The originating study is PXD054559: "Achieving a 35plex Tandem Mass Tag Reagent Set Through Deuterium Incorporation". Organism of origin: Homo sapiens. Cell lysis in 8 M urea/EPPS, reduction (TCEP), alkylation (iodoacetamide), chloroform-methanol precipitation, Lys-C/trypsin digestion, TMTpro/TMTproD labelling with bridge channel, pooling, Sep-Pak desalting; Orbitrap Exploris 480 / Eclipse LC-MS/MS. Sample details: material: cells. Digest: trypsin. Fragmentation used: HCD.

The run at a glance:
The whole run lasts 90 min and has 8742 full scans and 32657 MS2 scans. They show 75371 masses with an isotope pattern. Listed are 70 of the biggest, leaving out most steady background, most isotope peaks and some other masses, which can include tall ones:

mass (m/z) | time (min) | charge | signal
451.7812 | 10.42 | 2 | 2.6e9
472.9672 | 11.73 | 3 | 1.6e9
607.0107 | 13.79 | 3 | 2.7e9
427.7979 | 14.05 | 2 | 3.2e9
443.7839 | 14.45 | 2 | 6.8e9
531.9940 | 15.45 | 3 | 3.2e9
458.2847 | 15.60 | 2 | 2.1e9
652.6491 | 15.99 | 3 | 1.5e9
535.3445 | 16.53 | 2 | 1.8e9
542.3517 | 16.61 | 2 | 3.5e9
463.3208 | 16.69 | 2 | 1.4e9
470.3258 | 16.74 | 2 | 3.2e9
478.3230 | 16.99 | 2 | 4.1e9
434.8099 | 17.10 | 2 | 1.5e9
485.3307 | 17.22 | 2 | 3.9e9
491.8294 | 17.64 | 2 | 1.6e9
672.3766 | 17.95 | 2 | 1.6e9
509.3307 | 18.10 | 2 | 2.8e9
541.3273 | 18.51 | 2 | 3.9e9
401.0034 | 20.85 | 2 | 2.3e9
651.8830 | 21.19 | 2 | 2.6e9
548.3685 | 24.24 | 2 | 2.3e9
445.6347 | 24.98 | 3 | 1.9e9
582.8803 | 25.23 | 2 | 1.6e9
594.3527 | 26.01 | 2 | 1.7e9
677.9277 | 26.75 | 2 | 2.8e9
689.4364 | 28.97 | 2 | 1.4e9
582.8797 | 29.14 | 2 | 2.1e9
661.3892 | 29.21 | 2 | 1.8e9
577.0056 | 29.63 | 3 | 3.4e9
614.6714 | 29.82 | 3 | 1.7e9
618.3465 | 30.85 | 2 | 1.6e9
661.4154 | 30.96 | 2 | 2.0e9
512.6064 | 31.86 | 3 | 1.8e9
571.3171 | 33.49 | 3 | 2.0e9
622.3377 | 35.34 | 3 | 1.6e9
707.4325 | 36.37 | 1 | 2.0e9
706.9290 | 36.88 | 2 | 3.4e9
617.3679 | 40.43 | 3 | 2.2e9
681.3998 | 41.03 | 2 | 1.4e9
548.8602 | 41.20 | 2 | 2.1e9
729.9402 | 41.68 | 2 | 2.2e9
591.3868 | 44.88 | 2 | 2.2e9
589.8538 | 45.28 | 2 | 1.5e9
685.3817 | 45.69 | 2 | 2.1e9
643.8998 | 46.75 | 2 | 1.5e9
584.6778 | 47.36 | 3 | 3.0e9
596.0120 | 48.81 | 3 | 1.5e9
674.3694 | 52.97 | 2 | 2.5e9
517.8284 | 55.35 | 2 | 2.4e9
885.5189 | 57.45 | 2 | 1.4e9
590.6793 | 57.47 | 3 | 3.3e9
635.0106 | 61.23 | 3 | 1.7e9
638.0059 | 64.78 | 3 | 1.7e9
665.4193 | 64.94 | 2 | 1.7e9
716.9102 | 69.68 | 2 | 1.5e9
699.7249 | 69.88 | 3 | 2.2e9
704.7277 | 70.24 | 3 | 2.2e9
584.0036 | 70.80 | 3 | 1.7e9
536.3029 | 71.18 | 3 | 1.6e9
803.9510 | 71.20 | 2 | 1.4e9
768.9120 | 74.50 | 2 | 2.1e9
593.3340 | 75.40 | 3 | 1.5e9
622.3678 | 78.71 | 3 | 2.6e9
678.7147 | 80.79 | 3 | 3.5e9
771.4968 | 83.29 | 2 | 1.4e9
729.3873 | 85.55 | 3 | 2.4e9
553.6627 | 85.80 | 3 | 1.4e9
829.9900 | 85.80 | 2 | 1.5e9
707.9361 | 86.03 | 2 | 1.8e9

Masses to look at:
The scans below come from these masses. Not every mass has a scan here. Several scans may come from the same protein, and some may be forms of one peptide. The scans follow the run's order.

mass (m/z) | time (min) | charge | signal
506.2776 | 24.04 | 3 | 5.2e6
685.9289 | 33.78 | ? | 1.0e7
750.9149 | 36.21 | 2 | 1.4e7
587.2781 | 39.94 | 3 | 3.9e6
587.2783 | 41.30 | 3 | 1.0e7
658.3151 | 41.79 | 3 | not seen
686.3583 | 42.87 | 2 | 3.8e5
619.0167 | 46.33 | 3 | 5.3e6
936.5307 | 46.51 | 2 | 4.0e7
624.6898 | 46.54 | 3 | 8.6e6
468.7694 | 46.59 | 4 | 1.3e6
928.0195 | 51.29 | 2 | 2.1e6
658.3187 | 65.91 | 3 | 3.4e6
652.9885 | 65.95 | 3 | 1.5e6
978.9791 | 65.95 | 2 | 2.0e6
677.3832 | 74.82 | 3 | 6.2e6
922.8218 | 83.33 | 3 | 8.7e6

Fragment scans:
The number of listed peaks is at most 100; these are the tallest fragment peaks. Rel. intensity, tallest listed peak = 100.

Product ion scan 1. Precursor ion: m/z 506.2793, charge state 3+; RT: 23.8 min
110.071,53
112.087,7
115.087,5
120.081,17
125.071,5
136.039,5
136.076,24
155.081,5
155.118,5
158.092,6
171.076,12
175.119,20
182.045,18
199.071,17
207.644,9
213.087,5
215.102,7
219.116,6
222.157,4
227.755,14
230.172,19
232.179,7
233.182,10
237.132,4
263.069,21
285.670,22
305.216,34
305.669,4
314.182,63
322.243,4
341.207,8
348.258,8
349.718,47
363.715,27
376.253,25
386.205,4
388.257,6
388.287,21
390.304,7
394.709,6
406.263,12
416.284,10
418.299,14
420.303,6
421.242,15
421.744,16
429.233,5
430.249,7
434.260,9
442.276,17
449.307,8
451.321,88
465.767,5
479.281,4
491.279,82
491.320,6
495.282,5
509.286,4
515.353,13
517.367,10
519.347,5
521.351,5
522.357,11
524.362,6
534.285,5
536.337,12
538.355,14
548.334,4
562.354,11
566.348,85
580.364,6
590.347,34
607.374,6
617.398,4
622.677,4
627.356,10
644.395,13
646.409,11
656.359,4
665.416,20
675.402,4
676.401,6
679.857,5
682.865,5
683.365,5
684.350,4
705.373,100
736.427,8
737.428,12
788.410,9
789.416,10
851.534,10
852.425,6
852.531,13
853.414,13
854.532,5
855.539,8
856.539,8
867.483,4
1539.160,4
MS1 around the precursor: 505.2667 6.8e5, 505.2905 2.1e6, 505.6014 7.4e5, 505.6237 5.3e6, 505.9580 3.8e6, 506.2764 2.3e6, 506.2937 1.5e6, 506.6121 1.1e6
Best hit: (tmtpro)-ADVDM(ox)VDK(tmtpro), confident
Fragment matches: 305.216 -> intact tag; 348.258 -> a1; 376.253 -> b1; 451.321 -> y1; 491.279 -> b2; 548.334 -> y2-18; 562.354 -> a3; 566.348 -> y2; 590.347 -> b3; 665.416 -> y3; 705.373 -> b4; 788.410 -> b5-64

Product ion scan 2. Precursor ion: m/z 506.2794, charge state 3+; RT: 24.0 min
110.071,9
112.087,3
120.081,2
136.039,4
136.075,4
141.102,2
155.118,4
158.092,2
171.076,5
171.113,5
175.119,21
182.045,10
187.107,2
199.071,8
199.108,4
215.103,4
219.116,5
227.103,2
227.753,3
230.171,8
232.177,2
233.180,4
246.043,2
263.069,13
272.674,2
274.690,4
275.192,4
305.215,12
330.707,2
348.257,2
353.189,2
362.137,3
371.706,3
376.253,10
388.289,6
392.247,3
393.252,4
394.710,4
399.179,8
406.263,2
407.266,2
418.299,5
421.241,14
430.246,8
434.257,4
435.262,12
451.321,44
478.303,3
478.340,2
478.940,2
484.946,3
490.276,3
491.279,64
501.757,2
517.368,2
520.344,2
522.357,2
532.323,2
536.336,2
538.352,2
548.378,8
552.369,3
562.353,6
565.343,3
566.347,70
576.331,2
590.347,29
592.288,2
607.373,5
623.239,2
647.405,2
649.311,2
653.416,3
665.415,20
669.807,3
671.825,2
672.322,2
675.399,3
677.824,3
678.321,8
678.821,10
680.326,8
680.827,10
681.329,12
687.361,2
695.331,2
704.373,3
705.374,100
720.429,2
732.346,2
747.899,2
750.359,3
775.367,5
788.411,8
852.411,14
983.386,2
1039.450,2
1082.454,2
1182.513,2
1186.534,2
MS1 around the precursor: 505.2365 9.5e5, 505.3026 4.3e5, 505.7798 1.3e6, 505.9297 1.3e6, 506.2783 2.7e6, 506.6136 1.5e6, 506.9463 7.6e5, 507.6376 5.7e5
The same precursor as scan 1 and at about the same time. The peaks in common include that scan's b1, b2, b3, b4, y1, y2 and y3.
Best hit: (tmtpro)-ADVDM(ox)VDK(tmtpro), confident
Fragment matches: 187.107 -> internal DV-28; 215.103 -> internal DV; 263.069 -> internal DM(ox); 305.215 -> intact tag; 348.257 -> a1; 362.137 -> internal VDM(ox); 376.253 -> b1; 451.321 -> y1; 484.946 -> prec-64(3+); 491.279 -> b2; 562.353 -> a3; 566.347 -> y2; 590.347 -> b3; 647.405 -> y3-18; 665.415 -> y3; 687.361 -> b4-18; 705.374 -> b4; 788.411 -> b5-64; 852.411 -> b5

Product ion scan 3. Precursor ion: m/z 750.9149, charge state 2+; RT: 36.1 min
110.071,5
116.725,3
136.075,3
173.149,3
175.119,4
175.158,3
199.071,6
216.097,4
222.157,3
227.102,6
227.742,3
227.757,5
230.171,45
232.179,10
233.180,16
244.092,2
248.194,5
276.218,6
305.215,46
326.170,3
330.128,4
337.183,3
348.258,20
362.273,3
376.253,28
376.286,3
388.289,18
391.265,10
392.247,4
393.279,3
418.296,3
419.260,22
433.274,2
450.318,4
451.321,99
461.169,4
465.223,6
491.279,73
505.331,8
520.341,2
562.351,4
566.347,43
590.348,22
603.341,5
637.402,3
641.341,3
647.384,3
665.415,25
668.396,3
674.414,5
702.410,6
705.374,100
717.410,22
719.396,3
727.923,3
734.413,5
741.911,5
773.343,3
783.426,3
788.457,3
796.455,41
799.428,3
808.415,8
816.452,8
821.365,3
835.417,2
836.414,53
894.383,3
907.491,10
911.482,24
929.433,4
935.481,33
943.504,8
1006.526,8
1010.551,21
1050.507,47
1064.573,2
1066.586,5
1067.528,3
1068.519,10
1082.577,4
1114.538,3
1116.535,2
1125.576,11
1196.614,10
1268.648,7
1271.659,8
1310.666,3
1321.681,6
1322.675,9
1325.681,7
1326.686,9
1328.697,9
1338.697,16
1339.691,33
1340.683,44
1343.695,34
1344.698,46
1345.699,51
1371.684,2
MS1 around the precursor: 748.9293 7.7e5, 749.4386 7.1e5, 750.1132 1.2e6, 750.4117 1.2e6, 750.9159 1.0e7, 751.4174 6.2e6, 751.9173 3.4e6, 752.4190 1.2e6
Relative to scan 1, this peptide measures about 16.00 Da lighter. Shared peaks include that scan's b1, b2, b3, b4, y1, y2 and y3.
Best hit: (tmtpro)-ADVDMVDK(tmtpro), confident
Fragment matches: 305.215 -> intact tag; 330.128 -> internal DVD; 348.258 -> a1; 376.253 -> b1; 451.321 -> y1; 461.169 -> internal DVDM; 491.279 -> b2; 562.351 -> a3; 566.347 -> y2; 590.348 -> b3; 665.415 -> y3; 705.374 -> b4; 741.911 -> prec-18(2+); 796.455 -> y4; 808.415 -> a5; 836.414 -> b5; 907.491 -> a6; 911.482 -> y5; 935.481 -> b6; 1010.551 -> y6; 1050.507 -> b7; 1125.576 -> y7

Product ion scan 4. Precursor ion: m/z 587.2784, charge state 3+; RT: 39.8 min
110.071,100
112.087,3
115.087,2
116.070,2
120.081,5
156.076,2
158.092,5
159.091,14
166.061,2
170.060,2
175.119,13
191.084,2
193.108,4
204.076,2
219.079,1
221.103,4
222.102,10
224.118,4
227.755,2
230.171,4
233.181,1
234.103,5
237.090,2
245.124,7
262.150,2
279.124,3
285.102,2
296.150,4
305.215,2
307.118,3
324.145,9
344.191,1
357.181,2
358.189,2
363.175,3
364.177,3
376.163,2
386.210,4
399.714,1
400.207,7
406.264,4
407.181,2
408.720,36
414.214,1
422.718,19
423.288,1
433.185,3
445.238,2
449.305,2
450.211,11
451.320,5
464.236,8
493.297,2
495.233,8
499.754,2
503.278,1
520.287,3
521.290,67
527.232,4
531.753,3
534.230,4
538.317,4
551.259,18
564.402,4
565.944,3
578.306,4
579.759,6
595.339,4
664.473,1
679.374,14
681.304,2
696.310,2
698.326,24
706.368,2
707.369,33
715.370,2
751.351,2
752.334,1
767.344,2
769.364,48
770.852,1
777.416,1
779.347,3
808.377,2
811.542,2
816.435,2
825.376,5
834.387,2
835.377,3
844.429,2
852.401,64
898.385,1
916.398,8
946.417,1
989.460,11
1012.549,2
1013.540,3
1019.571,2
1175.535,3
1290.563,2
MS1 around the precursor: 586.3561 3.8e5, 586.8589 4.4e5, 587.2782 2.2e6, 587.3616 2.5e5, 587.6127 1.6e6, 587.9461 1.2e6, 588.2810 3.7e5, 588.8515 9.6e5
Best hit: (tmtpro)-TDWHM(ox)AFTGMSR, confident
Fragment matches: 110.071 -> H immonium; 112.087 -> R-17 immonium; 120.081 -> F immonium; 158.092 -> y1-17; 159.091 -> W immonium; 175.119 -> y1; 191.084 -> internal M(ox)A-28; 219.079 -> internal M(ox)A; 245.124 -> y2-17; 262.150 -> y2; 285.102 -> internal HM(ox); 296.150 -> internal WH-28; 305.215 -> intact tag; 324.145 -> internal WH; 376.163 -> y3-17; 406.264 -> b1; 422.718 -> b4(2+); 433.185 -> y4-17; 450.211 -> y4; 493.297 -> a2; 495.233 -> y9-64(2+); 503.278 -> b2-18; 521.290 -> b2; 527.232 -> y9(2+); 531.753 -> b6(2+); 534.230 -> y5-17; 551.259 -> y5; 565.944 -> prec-64(3+); 679.374 -> a3; 681.304 -> y6-17; 698.326 -> y6; 707.369 -> b3; 751.351 -> y7-18; 752.334 -> y7-17; 769.364 -> y7; 816.435 -> a4; 844.429 -> b4; 852.401 -> y8-64; 898.385 -> y8-18; 916.398 -> y8; 989.460 -> y9-64; 1175.535 -> y10-64; 1290.563 -> y11-64

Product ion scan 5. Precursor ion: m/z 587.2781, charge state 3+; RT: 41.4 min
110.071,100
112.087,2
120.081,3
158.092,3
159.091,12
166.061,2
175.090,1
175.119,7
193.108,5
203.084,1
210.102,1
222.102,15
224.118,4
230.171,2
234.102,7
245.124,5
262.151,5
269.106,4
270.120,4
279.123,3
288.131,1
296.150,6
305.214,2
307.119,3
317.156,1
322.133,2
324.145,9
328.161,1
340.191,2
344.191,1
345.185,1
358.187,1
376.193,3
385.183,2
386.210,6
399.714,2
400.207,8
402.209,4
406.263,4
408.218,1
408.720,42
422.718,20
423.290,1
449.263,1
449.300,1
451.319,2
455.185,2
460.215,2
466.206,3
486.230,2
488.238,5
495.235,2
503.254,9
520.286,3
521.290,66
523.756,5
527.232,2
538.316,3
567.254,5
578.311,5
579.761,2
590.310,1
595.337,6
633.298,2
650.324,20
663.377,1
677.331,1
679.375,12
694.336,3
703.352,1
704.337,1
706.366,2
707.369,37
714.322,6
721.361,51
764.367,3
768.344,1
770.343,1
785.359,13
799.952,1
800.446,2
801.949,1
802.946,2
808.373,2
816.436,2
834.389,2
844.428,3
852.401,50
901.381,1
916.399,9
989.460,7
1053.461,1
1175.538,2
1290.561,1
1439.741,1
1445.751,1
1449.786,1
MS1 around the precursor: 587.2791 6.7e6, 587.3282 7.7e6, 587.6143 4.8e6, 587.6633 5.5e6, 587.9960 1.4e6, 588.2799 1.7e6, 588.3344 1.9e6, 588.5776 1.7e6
Same precursor as scan 4, but 2 min later. A modification may sit on another residue here, which would move the fragments between the two sites. Recurring here: scan 4's b2, b3, b4, b4(2+), y1, y2, y8 and y9(2+).
Best hit: (tmtpro)-TDWHMAFTGM(ox)SR, confident
Fragment matches: 110.071 -> H immonium; 112.087 -> R-17 immonium; 120.081 -> F immonium; 158.092 -> y1-17; 159.091 -> W immonium; 175.090 -> internal MA-28; 175.119 -> y1; 203.084 -> internal MA; 245.124 -> y2-17; 262.151 -> y2; 269.106 -> internal HM; 296.150 -> internal WH-28; 305.214 -> intact tag; 324.145 -> internal WH; 402.209 -> y4-64; 406.263 -> b1; 422.718 -> b4(2+); 455.185 -> internal WHM; 466.206 -> y4; 488.238 -> b5(2+); 495.235 -> y9-64(2+); 503.254 -> y5-64; 521.290 -> b2; 523.756 -> b6(2+); 527.232 -> y9(2+); 567.254 -> y5; 650.324 -> y6-64; 679.375 -> a3; 707.369 -> b3; 714.322 -> y6; 721.361 -> y7-64; 785.359 -> y7; 816.436 -> a4; 844.428 -> b4; 852.401 -> y8-64; 916.399 -> y8; 989.460 -> y9-64; 1053.461 -> y9; 1175.538 -> y10-64; 1290.561 -> y11-64

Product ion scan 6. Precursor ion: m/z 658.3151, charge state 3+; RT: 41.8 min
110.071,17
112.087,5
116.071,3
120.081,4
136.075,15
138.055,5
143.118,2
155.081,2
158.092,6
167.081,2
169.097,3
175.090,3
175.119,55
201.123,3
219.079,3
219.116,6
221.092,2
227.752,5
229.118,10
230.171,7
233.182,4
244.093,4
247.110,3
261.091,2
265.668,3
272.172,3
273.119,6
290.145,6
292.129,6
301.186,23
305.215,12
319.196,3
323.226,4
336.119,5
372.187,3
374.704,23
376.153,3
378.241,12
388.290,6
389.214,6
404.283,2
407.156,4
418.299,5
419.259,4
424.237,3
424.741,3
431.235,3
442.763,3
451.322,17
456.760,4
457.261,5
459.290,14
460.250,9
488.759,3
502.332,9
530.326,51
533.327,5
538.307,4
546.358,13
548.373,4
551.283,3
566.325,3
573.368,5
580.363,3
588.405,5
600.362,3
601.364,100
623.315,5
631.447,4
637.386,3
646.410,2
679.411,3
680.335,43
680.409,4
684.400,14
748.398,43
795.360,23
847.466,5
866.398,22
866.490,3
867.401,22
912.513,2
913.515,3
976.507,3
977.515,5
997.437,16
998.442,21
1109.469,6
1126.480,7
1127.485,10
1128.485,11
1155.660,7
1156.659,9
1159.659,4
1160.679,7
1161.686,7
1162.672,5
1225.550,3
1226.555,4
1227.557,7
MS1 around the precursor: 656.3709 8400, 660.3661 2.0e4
Best hit: (tmtpro)-PGAAM(ox)VEMADGYAVDR, probable
Fragment matches: 112.087 -> R-17 immonium; 136.075 -> Y immonium; 158.092 -> y1-17; 175.119 -> y1; 201.123 -> internal VE-28; 219.079 -> internal AM(ox); 219.116 -> internal M(ox)V-28; 221.092 -> internal GY; 229.118 -> internal VE; 244.093 -> internal ADG; 247.110 -> internal M(ox)V; 261.091 -> internal EM; 273.119 -> y2-17; 290.145 -> y2; 292.129 -> internal GYA; 305.215 -> intact tag; 336.119 -> internal DGY; 372.187 -> y3-17; 376.153 -> internal M(ox)VE; 389.214 -> y3; 407.156 -> internal ADGY; 459.290 -> b2; 460.250 -> y4; 502.332 -> a3; 530.326 -> b3; 573.368 -> a4; 601.364 -> b4; 623.315 -> y5; 680.335 -> y6; 684.400 -> b5-64; 748.398 -> b5; 795.360 -> y7; 847.466 -> b6; 866.398 -> y8; 867.401 -> y8 isotope; 912.513 -> b7-64; 976.507 -> b7; 997.437 -> y9; 1126.480 -> y10; 1225.550 -> y11; 1226.555 -> y11 isotope

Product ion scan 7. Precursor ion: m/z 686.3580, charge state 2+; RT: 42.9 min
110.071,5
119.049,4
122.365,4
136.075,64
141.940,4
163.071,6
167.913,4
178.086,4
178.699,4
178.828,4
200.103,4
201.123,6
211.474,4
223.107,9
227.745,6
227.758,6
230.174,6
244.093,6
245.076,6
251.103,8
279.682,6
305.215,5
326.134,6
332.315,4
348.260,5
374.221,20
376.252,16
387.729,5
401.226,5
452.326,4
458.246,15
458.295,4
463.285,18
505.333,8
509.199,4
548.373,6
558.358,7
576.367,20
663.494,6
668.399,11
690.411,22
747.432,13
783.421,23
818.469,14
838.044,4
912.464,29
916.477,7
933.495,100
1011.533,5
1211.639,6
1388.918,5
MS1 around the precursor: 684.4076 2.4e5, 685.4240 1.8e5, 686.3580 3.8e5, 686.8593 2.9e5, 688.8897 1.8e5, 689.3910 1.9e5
Best hit: (tmtpro)-ASLNGADIYSG, confident
Fragment matches: 136.075 -> Y immonium; 163.071 -> y2; 201.123 -> internal SL; 223.107 -> internal YS-28; 244.093 -> internal GAD; 251.103 -> internal YS; 305.215 -> intact tag; 326.134 -> y3; 348.260 -> a1; 376.252 -> b1; 463.285 -> b2; 548.373 -> a3; 558.358 -> b3-18; 576.367 -> b3; 690.411 -> b4; 747.432 -> b5; 818.469 -> b6; 916.477 -> b7-17; 933.495 -> b7

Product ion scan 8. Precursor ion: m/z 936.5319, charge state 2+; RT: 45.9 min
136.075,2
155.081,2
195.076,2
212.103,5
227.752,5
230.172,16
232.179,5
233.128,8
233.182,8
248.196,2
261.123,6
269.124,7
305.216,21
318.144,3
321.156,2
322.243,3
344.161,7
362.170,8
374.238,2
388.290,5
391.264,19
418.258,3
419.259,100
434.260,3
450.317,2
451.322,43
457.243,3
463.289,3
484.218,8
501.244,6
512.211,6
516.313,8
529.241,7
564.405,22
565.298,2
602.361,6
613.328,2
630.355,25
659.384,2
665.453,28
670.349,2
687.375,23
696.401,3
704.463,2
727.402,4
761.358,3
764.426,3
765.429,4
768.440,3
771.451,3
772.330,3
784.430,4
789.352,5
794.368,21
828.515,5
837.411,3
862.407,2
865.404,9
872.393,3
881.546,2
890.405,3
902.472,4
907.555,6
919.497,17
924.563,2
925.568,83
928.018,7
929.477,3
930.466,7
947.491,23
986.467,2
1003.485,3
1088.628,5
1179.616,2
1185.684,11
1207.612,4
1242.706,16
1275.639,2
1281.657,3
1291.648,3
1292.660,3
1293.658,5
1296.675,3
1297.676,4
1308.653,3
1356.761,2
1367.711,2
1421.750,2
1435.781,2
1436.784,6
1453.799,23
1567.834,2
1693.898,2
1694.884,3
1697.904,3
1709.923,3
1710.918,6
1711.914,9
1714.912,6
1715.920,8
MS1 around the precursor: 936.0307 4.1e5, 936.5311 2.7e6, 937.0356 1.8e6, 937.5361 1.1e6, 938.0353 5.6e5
Best hit: (tmtpro)-NPNGPYPYTLK(tmtpro), confident
Fragment matches: 136.075 -> Y immonium; 155.081 -> internal GP; 212.103 -> internal PN; 233.128 -> internal PY-28; 261.123 -> internal PY; 269.124 -> internal PNG; 305.216 -> intact tag; 318.144 -> internal GPY; 344.161 -> internal PYT-18; 362.170 -> internal PYT; 391.264 -> a1; 419.259 -> b1; 451.322 -> y1; 463.289 -> y5(2+); 516.313 -> b2; 529.241 -> internal PNGPY; 564.405 -> y2; 602.361 -> a3; 613.328 -> b3-17; 630.355 -> b3; 659.384 -> a4; 665.453 -> y3; 670.349 -> b4-17; 687.375 -> b4; 727.402 -> y10(2+); 784.430 -> b5; 828.515 -> y4; 907.555 -> y5-18; 919.497 -> a6; 925.568 -> y5; 928.018 -> prec-17(2+); 929.477 -> b6-18; 930.466 -> b6-17; 947.491 -> b6; 1088.628 -> y6; 1179.616 -> a8; 1185.684 -> y7; 1207.612 -> b8; 1242.706 -> y8; 1291.648 -> b9-17; 1292.660 -> b9-17 isotope; 1293.658 -> b9-17 2nd isotope; 1308.653 -> b9; 1356.761 -> y9; 1421.750 -> b10; 1435.781 -> y10-18; 1436.784 -> y10-17; 1453.799 -> y10

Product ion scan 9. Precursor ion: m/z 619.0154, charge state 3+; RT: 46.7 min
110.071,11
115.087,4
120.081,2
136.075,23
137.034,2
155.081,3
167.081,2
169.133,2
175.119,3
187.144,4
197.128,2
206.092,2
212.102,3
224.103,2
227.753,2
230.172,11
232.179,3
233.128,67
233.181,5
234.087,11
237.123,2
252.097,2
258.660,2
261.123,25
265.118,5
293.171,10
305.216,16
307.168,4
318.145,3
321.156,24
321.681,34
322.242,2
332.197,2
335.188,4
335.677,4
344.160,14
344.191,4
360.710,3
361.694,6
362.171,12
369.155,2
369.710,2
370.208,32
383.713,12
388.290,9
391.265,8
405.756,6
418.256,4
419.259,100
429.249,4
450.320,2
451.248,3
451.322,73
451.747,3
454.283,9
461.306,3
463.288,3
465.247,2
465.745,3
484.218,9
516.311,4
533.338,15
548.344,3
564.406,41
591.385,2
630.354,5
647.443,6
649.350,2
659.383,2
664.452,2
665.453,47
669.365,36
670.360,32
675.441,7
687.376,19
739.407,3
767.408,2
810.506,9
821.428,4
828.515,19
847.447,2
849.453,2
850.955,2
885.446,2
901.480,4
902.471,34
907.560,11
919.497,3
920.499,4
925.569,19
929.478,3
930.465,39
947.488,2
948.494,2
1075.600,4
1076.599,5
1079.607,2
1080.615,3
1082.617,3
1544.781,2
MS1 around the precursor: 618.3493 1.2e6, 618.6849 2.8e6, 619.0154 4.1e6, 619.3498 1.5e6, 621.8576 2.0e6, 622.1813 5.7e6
Best hit: unidentified

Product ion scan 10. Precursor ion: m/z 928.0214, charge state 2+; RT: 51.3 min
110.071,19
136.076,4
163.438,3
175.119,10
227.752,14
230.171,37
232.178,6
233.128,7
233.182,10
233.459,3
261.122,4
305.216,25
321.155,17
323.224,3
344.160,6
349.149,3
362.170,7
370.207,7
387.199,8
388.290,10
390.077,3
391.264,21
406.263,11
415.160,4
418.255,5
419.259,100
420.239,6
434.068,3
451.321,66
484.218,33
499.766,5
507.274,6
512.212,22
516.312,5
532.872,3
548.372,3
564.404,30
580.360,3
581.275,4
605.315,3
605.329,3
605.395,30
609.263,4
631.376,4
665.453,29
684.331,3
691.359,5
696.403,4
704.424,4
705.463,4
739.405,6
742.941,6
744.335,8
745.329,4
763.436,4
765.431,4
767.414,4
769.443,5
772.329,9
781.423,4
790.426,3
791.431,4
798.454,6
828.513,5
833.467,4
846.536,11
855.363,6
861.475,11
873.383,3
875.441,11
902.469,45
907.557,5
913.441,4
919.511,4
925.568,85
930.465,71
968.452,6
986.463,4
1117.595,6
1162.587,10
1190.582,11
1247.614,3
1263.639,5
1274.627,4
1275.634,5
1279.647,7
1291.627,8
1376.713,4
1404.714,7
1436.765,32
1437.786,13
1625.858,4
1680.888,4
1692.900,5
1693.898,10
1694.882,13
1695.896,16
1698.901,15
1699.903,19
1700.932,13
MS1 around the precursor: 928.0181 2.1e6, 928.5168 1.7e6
Best hit: (tmtpro)-NPN(-nh3)GPYPYTLK(tmtpro), possible
Fragment matches: 136.076 -> Y immonium; 233.128 -> internal PY-28; 261.122 -> internal PY; 305.216 -> intact tag; 344.160 -> internal PYT-18; 349.149 -> internal PN(-nh3)GP; 362.170 -> internal PYT; 391.264 -> a1; 415.160 -> internal N(-nh3)GPY; 419.259 -> b1; 451.321 -> y1; 512.212 -> internal PN(-nh3)GPY; 516.312 -> b2; 564.404 -> y2; 609.263 -> internal PN(-nh3)GPYP; 665.453 -> y3; 828.513 -> y4; 902.469 -> a6; 907.557 -> y5-18; 913.441 -> b6-17; 919.511 -> prec-17(2+); 925.568 -> y5; 930.465 -> b6; 1162.587 -> a8; 1190.582 -> b8; 1263.639 -> a9; 1291.627 -> b9; 1376.713 -> a10; 1404.714 -> b10; 1436.765 -> y10

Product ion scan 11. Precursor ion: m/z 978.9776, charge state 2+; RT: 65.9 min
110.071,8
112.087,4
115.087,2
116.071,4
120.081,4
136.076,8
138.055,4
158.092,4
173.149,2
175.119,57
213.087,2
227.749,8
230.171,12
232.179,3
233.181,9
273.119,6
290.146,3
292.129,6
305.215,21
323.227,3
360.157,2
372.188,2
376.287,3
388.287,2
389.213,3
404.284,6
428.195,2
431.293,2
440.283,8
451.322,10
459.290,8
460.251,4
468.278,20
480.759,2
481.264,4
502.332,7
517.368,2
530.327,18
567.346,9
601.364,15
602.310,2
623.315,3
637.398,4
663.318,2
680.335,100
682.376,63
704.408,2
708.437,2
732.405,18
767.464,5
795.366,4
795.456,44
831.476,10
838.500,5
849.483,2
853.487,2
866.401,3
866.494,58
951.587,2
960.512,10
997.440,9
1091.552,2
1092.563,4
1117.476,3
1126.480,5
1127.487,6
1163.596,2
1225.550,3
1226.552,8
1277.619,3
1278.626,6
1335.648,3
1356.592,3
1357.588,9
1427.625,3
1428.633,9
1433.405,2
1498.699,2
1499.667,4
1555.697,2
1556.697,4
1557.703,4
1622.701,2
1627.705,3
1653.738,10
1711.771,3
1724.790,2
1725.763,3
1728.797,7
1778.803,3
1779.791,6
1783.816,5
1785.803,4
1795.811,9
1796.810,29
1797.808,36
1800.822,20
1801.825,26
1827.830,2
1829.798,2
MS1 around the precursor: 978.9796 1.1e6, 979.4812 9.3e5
Against scan 6, the neutral mass is about 15.98 Da lighter. Shared peaks include scan 6's y4, y5, y6, y7, y8, y9, y10 and y11. Shifted by that mass: that scan's b5 to 732.405, b6 to 831.476, b7 to 960.512.
Best hit: (tmtpro)-PGAAMVEMADGYAVDR, confident
Fragment matches: 112.087 -> R-17 immonium; 136.076 -> Y immonium; 158.092 -> y1-17; 175.119 -> y1; 273.119 -> y2-17; 290.146 -> y2; 292.129 -> internal GYA; 305.215 -> intact tag; 360.157 -> internal MVE; 372.188 -> y3-17; 389.213 -> y3; 431.293 -> a2; 459.290 -> b2; 460.251 -> y4; 502.332 -> a3; 530.327 -> b3; 601.364 -> b4; 623.315 -> y5; 663.318 -> y6-17; 680.335 -> y6; 704.408 -> a5; 732.405 -> b5; 795.366 -> y7; 831.476 -> b6; 866.401 -> y8; 960.512 -> b7; 997.440 -> y9; 1091.552 -> b8; 1126.480 -> y10; 1127.487 -> y10 isotope; 1225.550 -> y11; 1277.619 -> b10; 1356.592 -> y12; 1427.625 -> y13; 1555.697 -> y15

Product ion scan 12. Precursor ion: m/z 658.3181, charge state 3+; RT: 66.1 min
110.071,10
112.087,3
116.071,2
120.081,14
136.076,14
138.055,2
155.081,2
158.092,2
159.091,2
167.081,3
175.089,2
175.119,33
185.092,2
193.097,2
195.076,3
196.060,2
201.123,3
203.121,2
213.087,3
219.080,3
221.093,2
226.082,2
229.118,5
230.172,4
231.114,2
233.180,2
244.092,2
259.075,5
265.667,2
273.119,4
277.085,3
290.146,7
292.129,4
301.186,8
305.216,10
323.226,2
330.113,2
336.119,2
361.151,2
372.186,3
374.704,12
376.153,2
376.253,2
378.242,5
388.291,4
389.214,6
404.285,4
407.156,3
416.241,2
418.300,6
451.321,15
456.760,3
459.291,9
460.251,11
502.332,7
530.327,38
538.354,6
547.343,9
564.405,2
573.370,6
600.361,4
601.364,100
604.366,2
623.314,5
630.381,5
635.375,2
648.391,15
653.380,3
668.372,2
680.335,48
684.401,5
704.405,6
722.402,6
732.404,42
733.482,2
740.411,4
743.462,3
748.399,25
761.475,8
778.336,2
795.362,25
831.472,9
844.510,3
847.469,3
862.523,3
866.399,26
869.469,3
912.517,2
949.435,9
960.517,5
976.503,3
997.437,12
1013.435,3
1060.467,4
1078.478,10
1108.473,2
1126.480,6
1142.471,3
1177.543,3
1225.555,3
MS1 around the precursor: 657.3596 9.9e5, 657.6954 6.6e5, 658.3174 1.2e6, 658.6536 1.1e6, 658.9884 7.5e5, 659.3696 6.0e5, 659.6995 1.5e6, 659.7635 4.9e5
Same precursor as scan 6, but 24 min later. The peaks in common include scan 6's y4, y5, y6, y7, y8, y9, y10 and y11.
Best hit: (tmtpro)-PGAAM(ox)VEMADGYAVDR, probable
Fragment matches: 112.087 -> R-17 immonium; 136.076 -> Y immonium; 158.092 -> y1-17; 175.119 -> y1; 193.097 -> internal GY-28; 201.123 -> internal VE-28; 219.080 -> internal AM(ox); 221.093 -> internal GY; 229.118 -> internal VE; 244.092 -> internal ADG; 273.119 -> y2-17; 290.146 -> y2; 292.129 -> internal GYA; 305.216 -> intact tag; 336.119 -> internal DGY; 372.186 -> y3-17; 376.153 -> internal M(ox)VE; 389.214 -> y3; 407.156 -> internal ADGY; 459.291 -> b2; 460.251 -> y4; 502.332 -> a3; 530.327 -> b3; 573.370 -> a4; 601.364 -> b4; 623.314 -> y5; 680.335 -> y6; 684.401 -> b5-64; 748.399 -> b5; 778.336 -> y7-17; 795.362 -> y7; 847.469 -> b6; 866.399 -> y8; 976.503 -> b7; 997.437 -> y9; 1108.473 -> y10-18; 1126.480 -> y10; 1225.555 -> y11

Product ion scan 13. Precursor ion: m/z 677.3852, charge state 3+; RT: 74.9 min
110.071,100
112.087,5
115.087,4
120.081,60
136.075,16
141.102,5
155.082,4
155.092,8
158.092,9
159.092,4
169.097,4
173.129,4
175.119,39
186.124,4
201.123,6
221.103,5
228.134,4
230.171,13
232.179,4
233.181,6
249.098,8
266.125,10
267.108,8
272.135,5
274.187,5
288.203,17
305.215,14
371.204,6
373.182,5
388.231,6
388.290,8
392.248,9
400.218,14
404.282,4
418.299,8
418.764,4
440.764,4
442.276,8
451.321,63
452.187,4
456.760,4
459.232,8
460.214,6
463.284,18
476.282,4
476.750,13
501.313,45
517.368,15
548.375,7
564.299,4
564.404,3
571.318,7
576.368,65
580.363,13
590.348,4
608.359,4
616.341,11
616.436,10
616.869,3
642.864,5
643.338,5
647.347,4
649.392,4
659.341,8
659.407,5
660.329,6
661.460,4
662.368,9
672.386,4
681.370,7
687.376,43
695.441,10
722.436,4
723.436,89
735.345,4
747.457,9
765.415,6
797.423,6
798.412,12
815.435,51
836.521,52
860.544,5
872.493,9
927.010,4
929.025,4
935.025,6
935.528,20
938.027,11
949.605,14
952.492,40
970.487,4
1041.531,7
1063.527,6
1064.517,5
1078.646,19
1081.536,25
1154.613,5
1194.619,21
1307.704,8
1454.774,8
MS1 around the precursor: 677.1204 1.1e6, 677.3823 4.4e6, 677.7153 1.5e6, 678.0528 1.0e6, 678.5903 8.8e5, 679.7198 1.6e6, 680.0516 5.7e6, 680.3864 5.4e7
Best hit: (tmtpro)-SALFLLEHQADINVR, confident
Fragment matches: 110.071 -> H immonium; 112.087 -> R-17 immonium; 120.081 -> F immonium; 158.092 -> y1-17; 175.119 -> y1; 228.134 -> internal IN; 249.098 -> internal EH-18; 266.125 -> internal HQ; 267.108 -> internal EH; 274.187 -> y2; 305.215 -> intact tag; 371.204 -> y3-17; 388.231 -> y3; 392.248 -> b1; 452.187 -> internal HQAD; 463.284 -> b2; 476.750 -> y8(2+); 501.313 -> y4; 548.375 -> a3; 576.368 -> b3; 608.359 -> b8(2+); 616.341 -> y5; 672.386 -> b9(2+); 687.376 -> y6; 695.441 -> a4; 723.436 -> b4; 765.415 -> b11(2+); 797.423 -> y7-18; 798.412 -> y7-17; 815.435 -> y7; 836.521 -> b5; 949.605 -> b6; 952.492 -> y8; 1063.527 -> y9-18; 1064.517 -> y9-17; 1078.646 -> b7; 1081.536 -> y9; 1194.619 -> y10; 1307.704 -> y11; 1454.774 -> y12

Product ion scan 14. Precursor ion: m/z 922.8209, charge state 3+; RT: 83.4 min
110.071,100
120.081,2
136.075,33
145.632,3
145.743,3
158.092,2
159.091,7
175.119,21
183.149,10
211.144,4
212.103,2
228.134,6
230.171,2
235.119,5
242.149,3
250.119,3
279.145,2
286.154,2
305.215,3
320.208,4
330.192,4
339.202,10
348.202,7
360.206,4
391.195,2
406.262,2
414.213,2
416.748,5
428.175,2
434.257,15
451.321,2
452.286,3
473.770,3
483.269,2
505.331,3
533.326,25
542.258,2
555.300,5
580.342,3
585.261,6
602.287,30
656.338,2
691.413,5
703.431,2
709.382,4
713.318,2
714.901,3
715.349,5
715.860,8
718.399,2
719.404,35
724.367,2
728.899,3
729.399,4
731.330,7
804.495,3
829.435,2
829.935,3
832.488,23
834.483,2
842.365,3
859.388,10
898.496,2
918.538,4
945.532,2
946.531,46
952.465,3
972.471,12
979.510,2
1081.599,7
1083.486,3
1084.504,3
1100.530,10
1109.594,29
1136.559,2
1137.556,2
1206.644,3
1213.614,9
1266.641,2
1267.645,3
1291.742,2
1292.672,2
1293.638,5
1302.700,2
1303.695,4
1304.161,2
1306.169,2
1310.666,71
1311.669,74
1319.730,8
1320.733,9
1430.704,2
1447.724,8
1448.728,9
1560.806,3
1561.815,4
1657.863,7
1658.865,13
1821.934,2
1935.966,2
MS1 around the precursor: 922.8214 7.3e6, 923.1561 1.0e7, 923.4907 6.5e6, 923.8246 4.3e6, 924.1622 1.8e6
Best hit: (tmtpro)-EVWLNYPLHPLQLQEPNTDR, confident
Fragment matches: 110.071 -> H immonium; 136.075 -> Y immonium; 158.092 -> y1-17; 159.091 -> W immonium; 175.119 -> y1; 183.149 -> internal PL-28; 211.144 -> internal PL; 212.103 -> internal PN; 228.134 -> internal LN; 235.119 -> internal HP; 242.149 -> internal LQ; 286.154 -> internal VW; 305.215 -> intact tag; 339.202 -> internal PLQ; 348.202 -> internal PLH; 391.195 -> y3; 406.262 -> a1; 414.213 -> internal WLN; 428.175 -> internal PNTD; 434.257 -> b1; 452.286 -> internal PLQL; 505.331 -> a2; 533.326 -> b2; 542.258 -> y9-17(2+); 580.342 -> internal PLQLQ; 585.261 -> y5-17; 602.287 -> y5; 691.413 -> a3; 709.382 -> internal PLQLQE; 713.318 -> y6-18; 715.860 -> y12-17(2+); 719.404 -> b3; 724.367 -> y12(2+); 728.899 -> b9(2+); 729.399 -> b9(2+) isotope; 731.330 -> y6; 804.495 -> a4; 829.435 -> y14(2+); 829.935 -> y14(2+) isotope; 832.488 -> b4; 842.365 -> y7-17; 859.388 -> y7; 918.538 -> a5; 945.532 -> b13-18(2+); 946.531 -> b5; 972.471 -> y8; 1081.599 -> a6; 1100.530 -> y9; 1109.594 -> b6; 1206.644 -> b7; 1213.614 -> y10; 1291.742 -> a8; 1293.638 -> y11-17; 1302.700 -> b8-17; 1310.666 -> y11; 1311.669 -> y11 isotope; 1319.730 -> b8; 1320.733 -> b8 isotope; 1430.704 -> y12-17; 1447.724 -> y12; 1448.728 -> y12 isotope; 1560.806 -> y13; 1561.815 -> y13 isotope; 1657.863 -> y14; 1658.865 -> y14 isotope

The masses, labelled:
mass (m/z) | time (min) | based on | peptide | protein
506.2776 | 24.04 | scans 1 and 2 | (tmtpro)-ADVDM(ox)VDK(tmtpro) | ANKFY1
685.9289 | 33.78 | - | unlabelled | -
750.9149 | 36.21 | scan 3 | (tmtpro)-ADVDMVDK(tmtpro) | ANKFY1
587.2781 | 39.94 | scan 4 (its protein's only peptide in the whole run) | (tmtpro)-TDWHM(ox)AFTGMSR | PRRC1 (rests on one peptide)
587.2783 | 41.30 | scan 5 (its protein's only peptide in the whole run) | (tmtpro)-TDWHMAFTGM(ox)SR | PRRC1 (rests on one peptide)
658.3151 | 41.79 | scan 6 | (tmtpro)-PGAAM(ox)VEMADGYAVDR | HNRNPL
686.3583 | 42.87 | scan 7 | (tmtpro)-ASLNGADIYSG | HNRNPL
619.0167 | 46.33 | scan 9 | unlabelled | -
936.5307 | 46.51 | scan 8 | (tmtpro)-NPNGPYPYTLK(tmtpro) | HNRNPL
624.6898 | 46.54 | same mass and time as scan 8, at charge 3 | (tmtpro)-NPNGPYPYTLK(tmtpro) | HNRNPL
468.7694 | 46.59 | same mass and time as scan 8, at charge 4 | (tmtpro)-NPNGPYPYTLK(tmtpro) | HNRNPL
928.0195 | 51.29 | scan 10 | (tmtpro)-NPN(-nh3)GPYPYTLK(tmtpro) (only a guess) | HNRNPL, if the peptide is right
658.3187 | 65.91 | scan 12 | (tmtpro)-PGAAM(ox)VEMADGYAVDR | HNRNPL
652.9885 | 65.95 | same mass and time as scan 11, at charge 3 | (tmtpro)-PGAAMVEMADGYAVDR | HNRNPL
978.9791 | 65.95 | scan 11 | (tmtpro)-PGAAMVEMADGYAVDR | HNRNPL
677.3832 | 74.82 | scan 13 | (tmtpro)-SALFLLEHQADINVR | ANKFY1
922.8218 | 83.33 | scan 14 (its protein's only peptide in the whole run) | (tmtpro)-EVWLNYPLHPLQLQEPNTDR | DROSHA (rests on one peptide)

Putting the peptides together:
- Scans 1, 2, 3 and 13: 2 peptides of Rabankyrin-5 (ANKFY1, Q9P2R3). These scans cover residues 280-287 and 637-651 of its 1169 residues.
- Scans 6, 7, 8, 11 and 12: 3 peptides of Heterogeneous nuclear ribonucleoprotein L (HNRNPL, P14866). These scans cover residues 249-259, 419-434 and 569-579 of its 589 residues. Scan 10 may belong here too.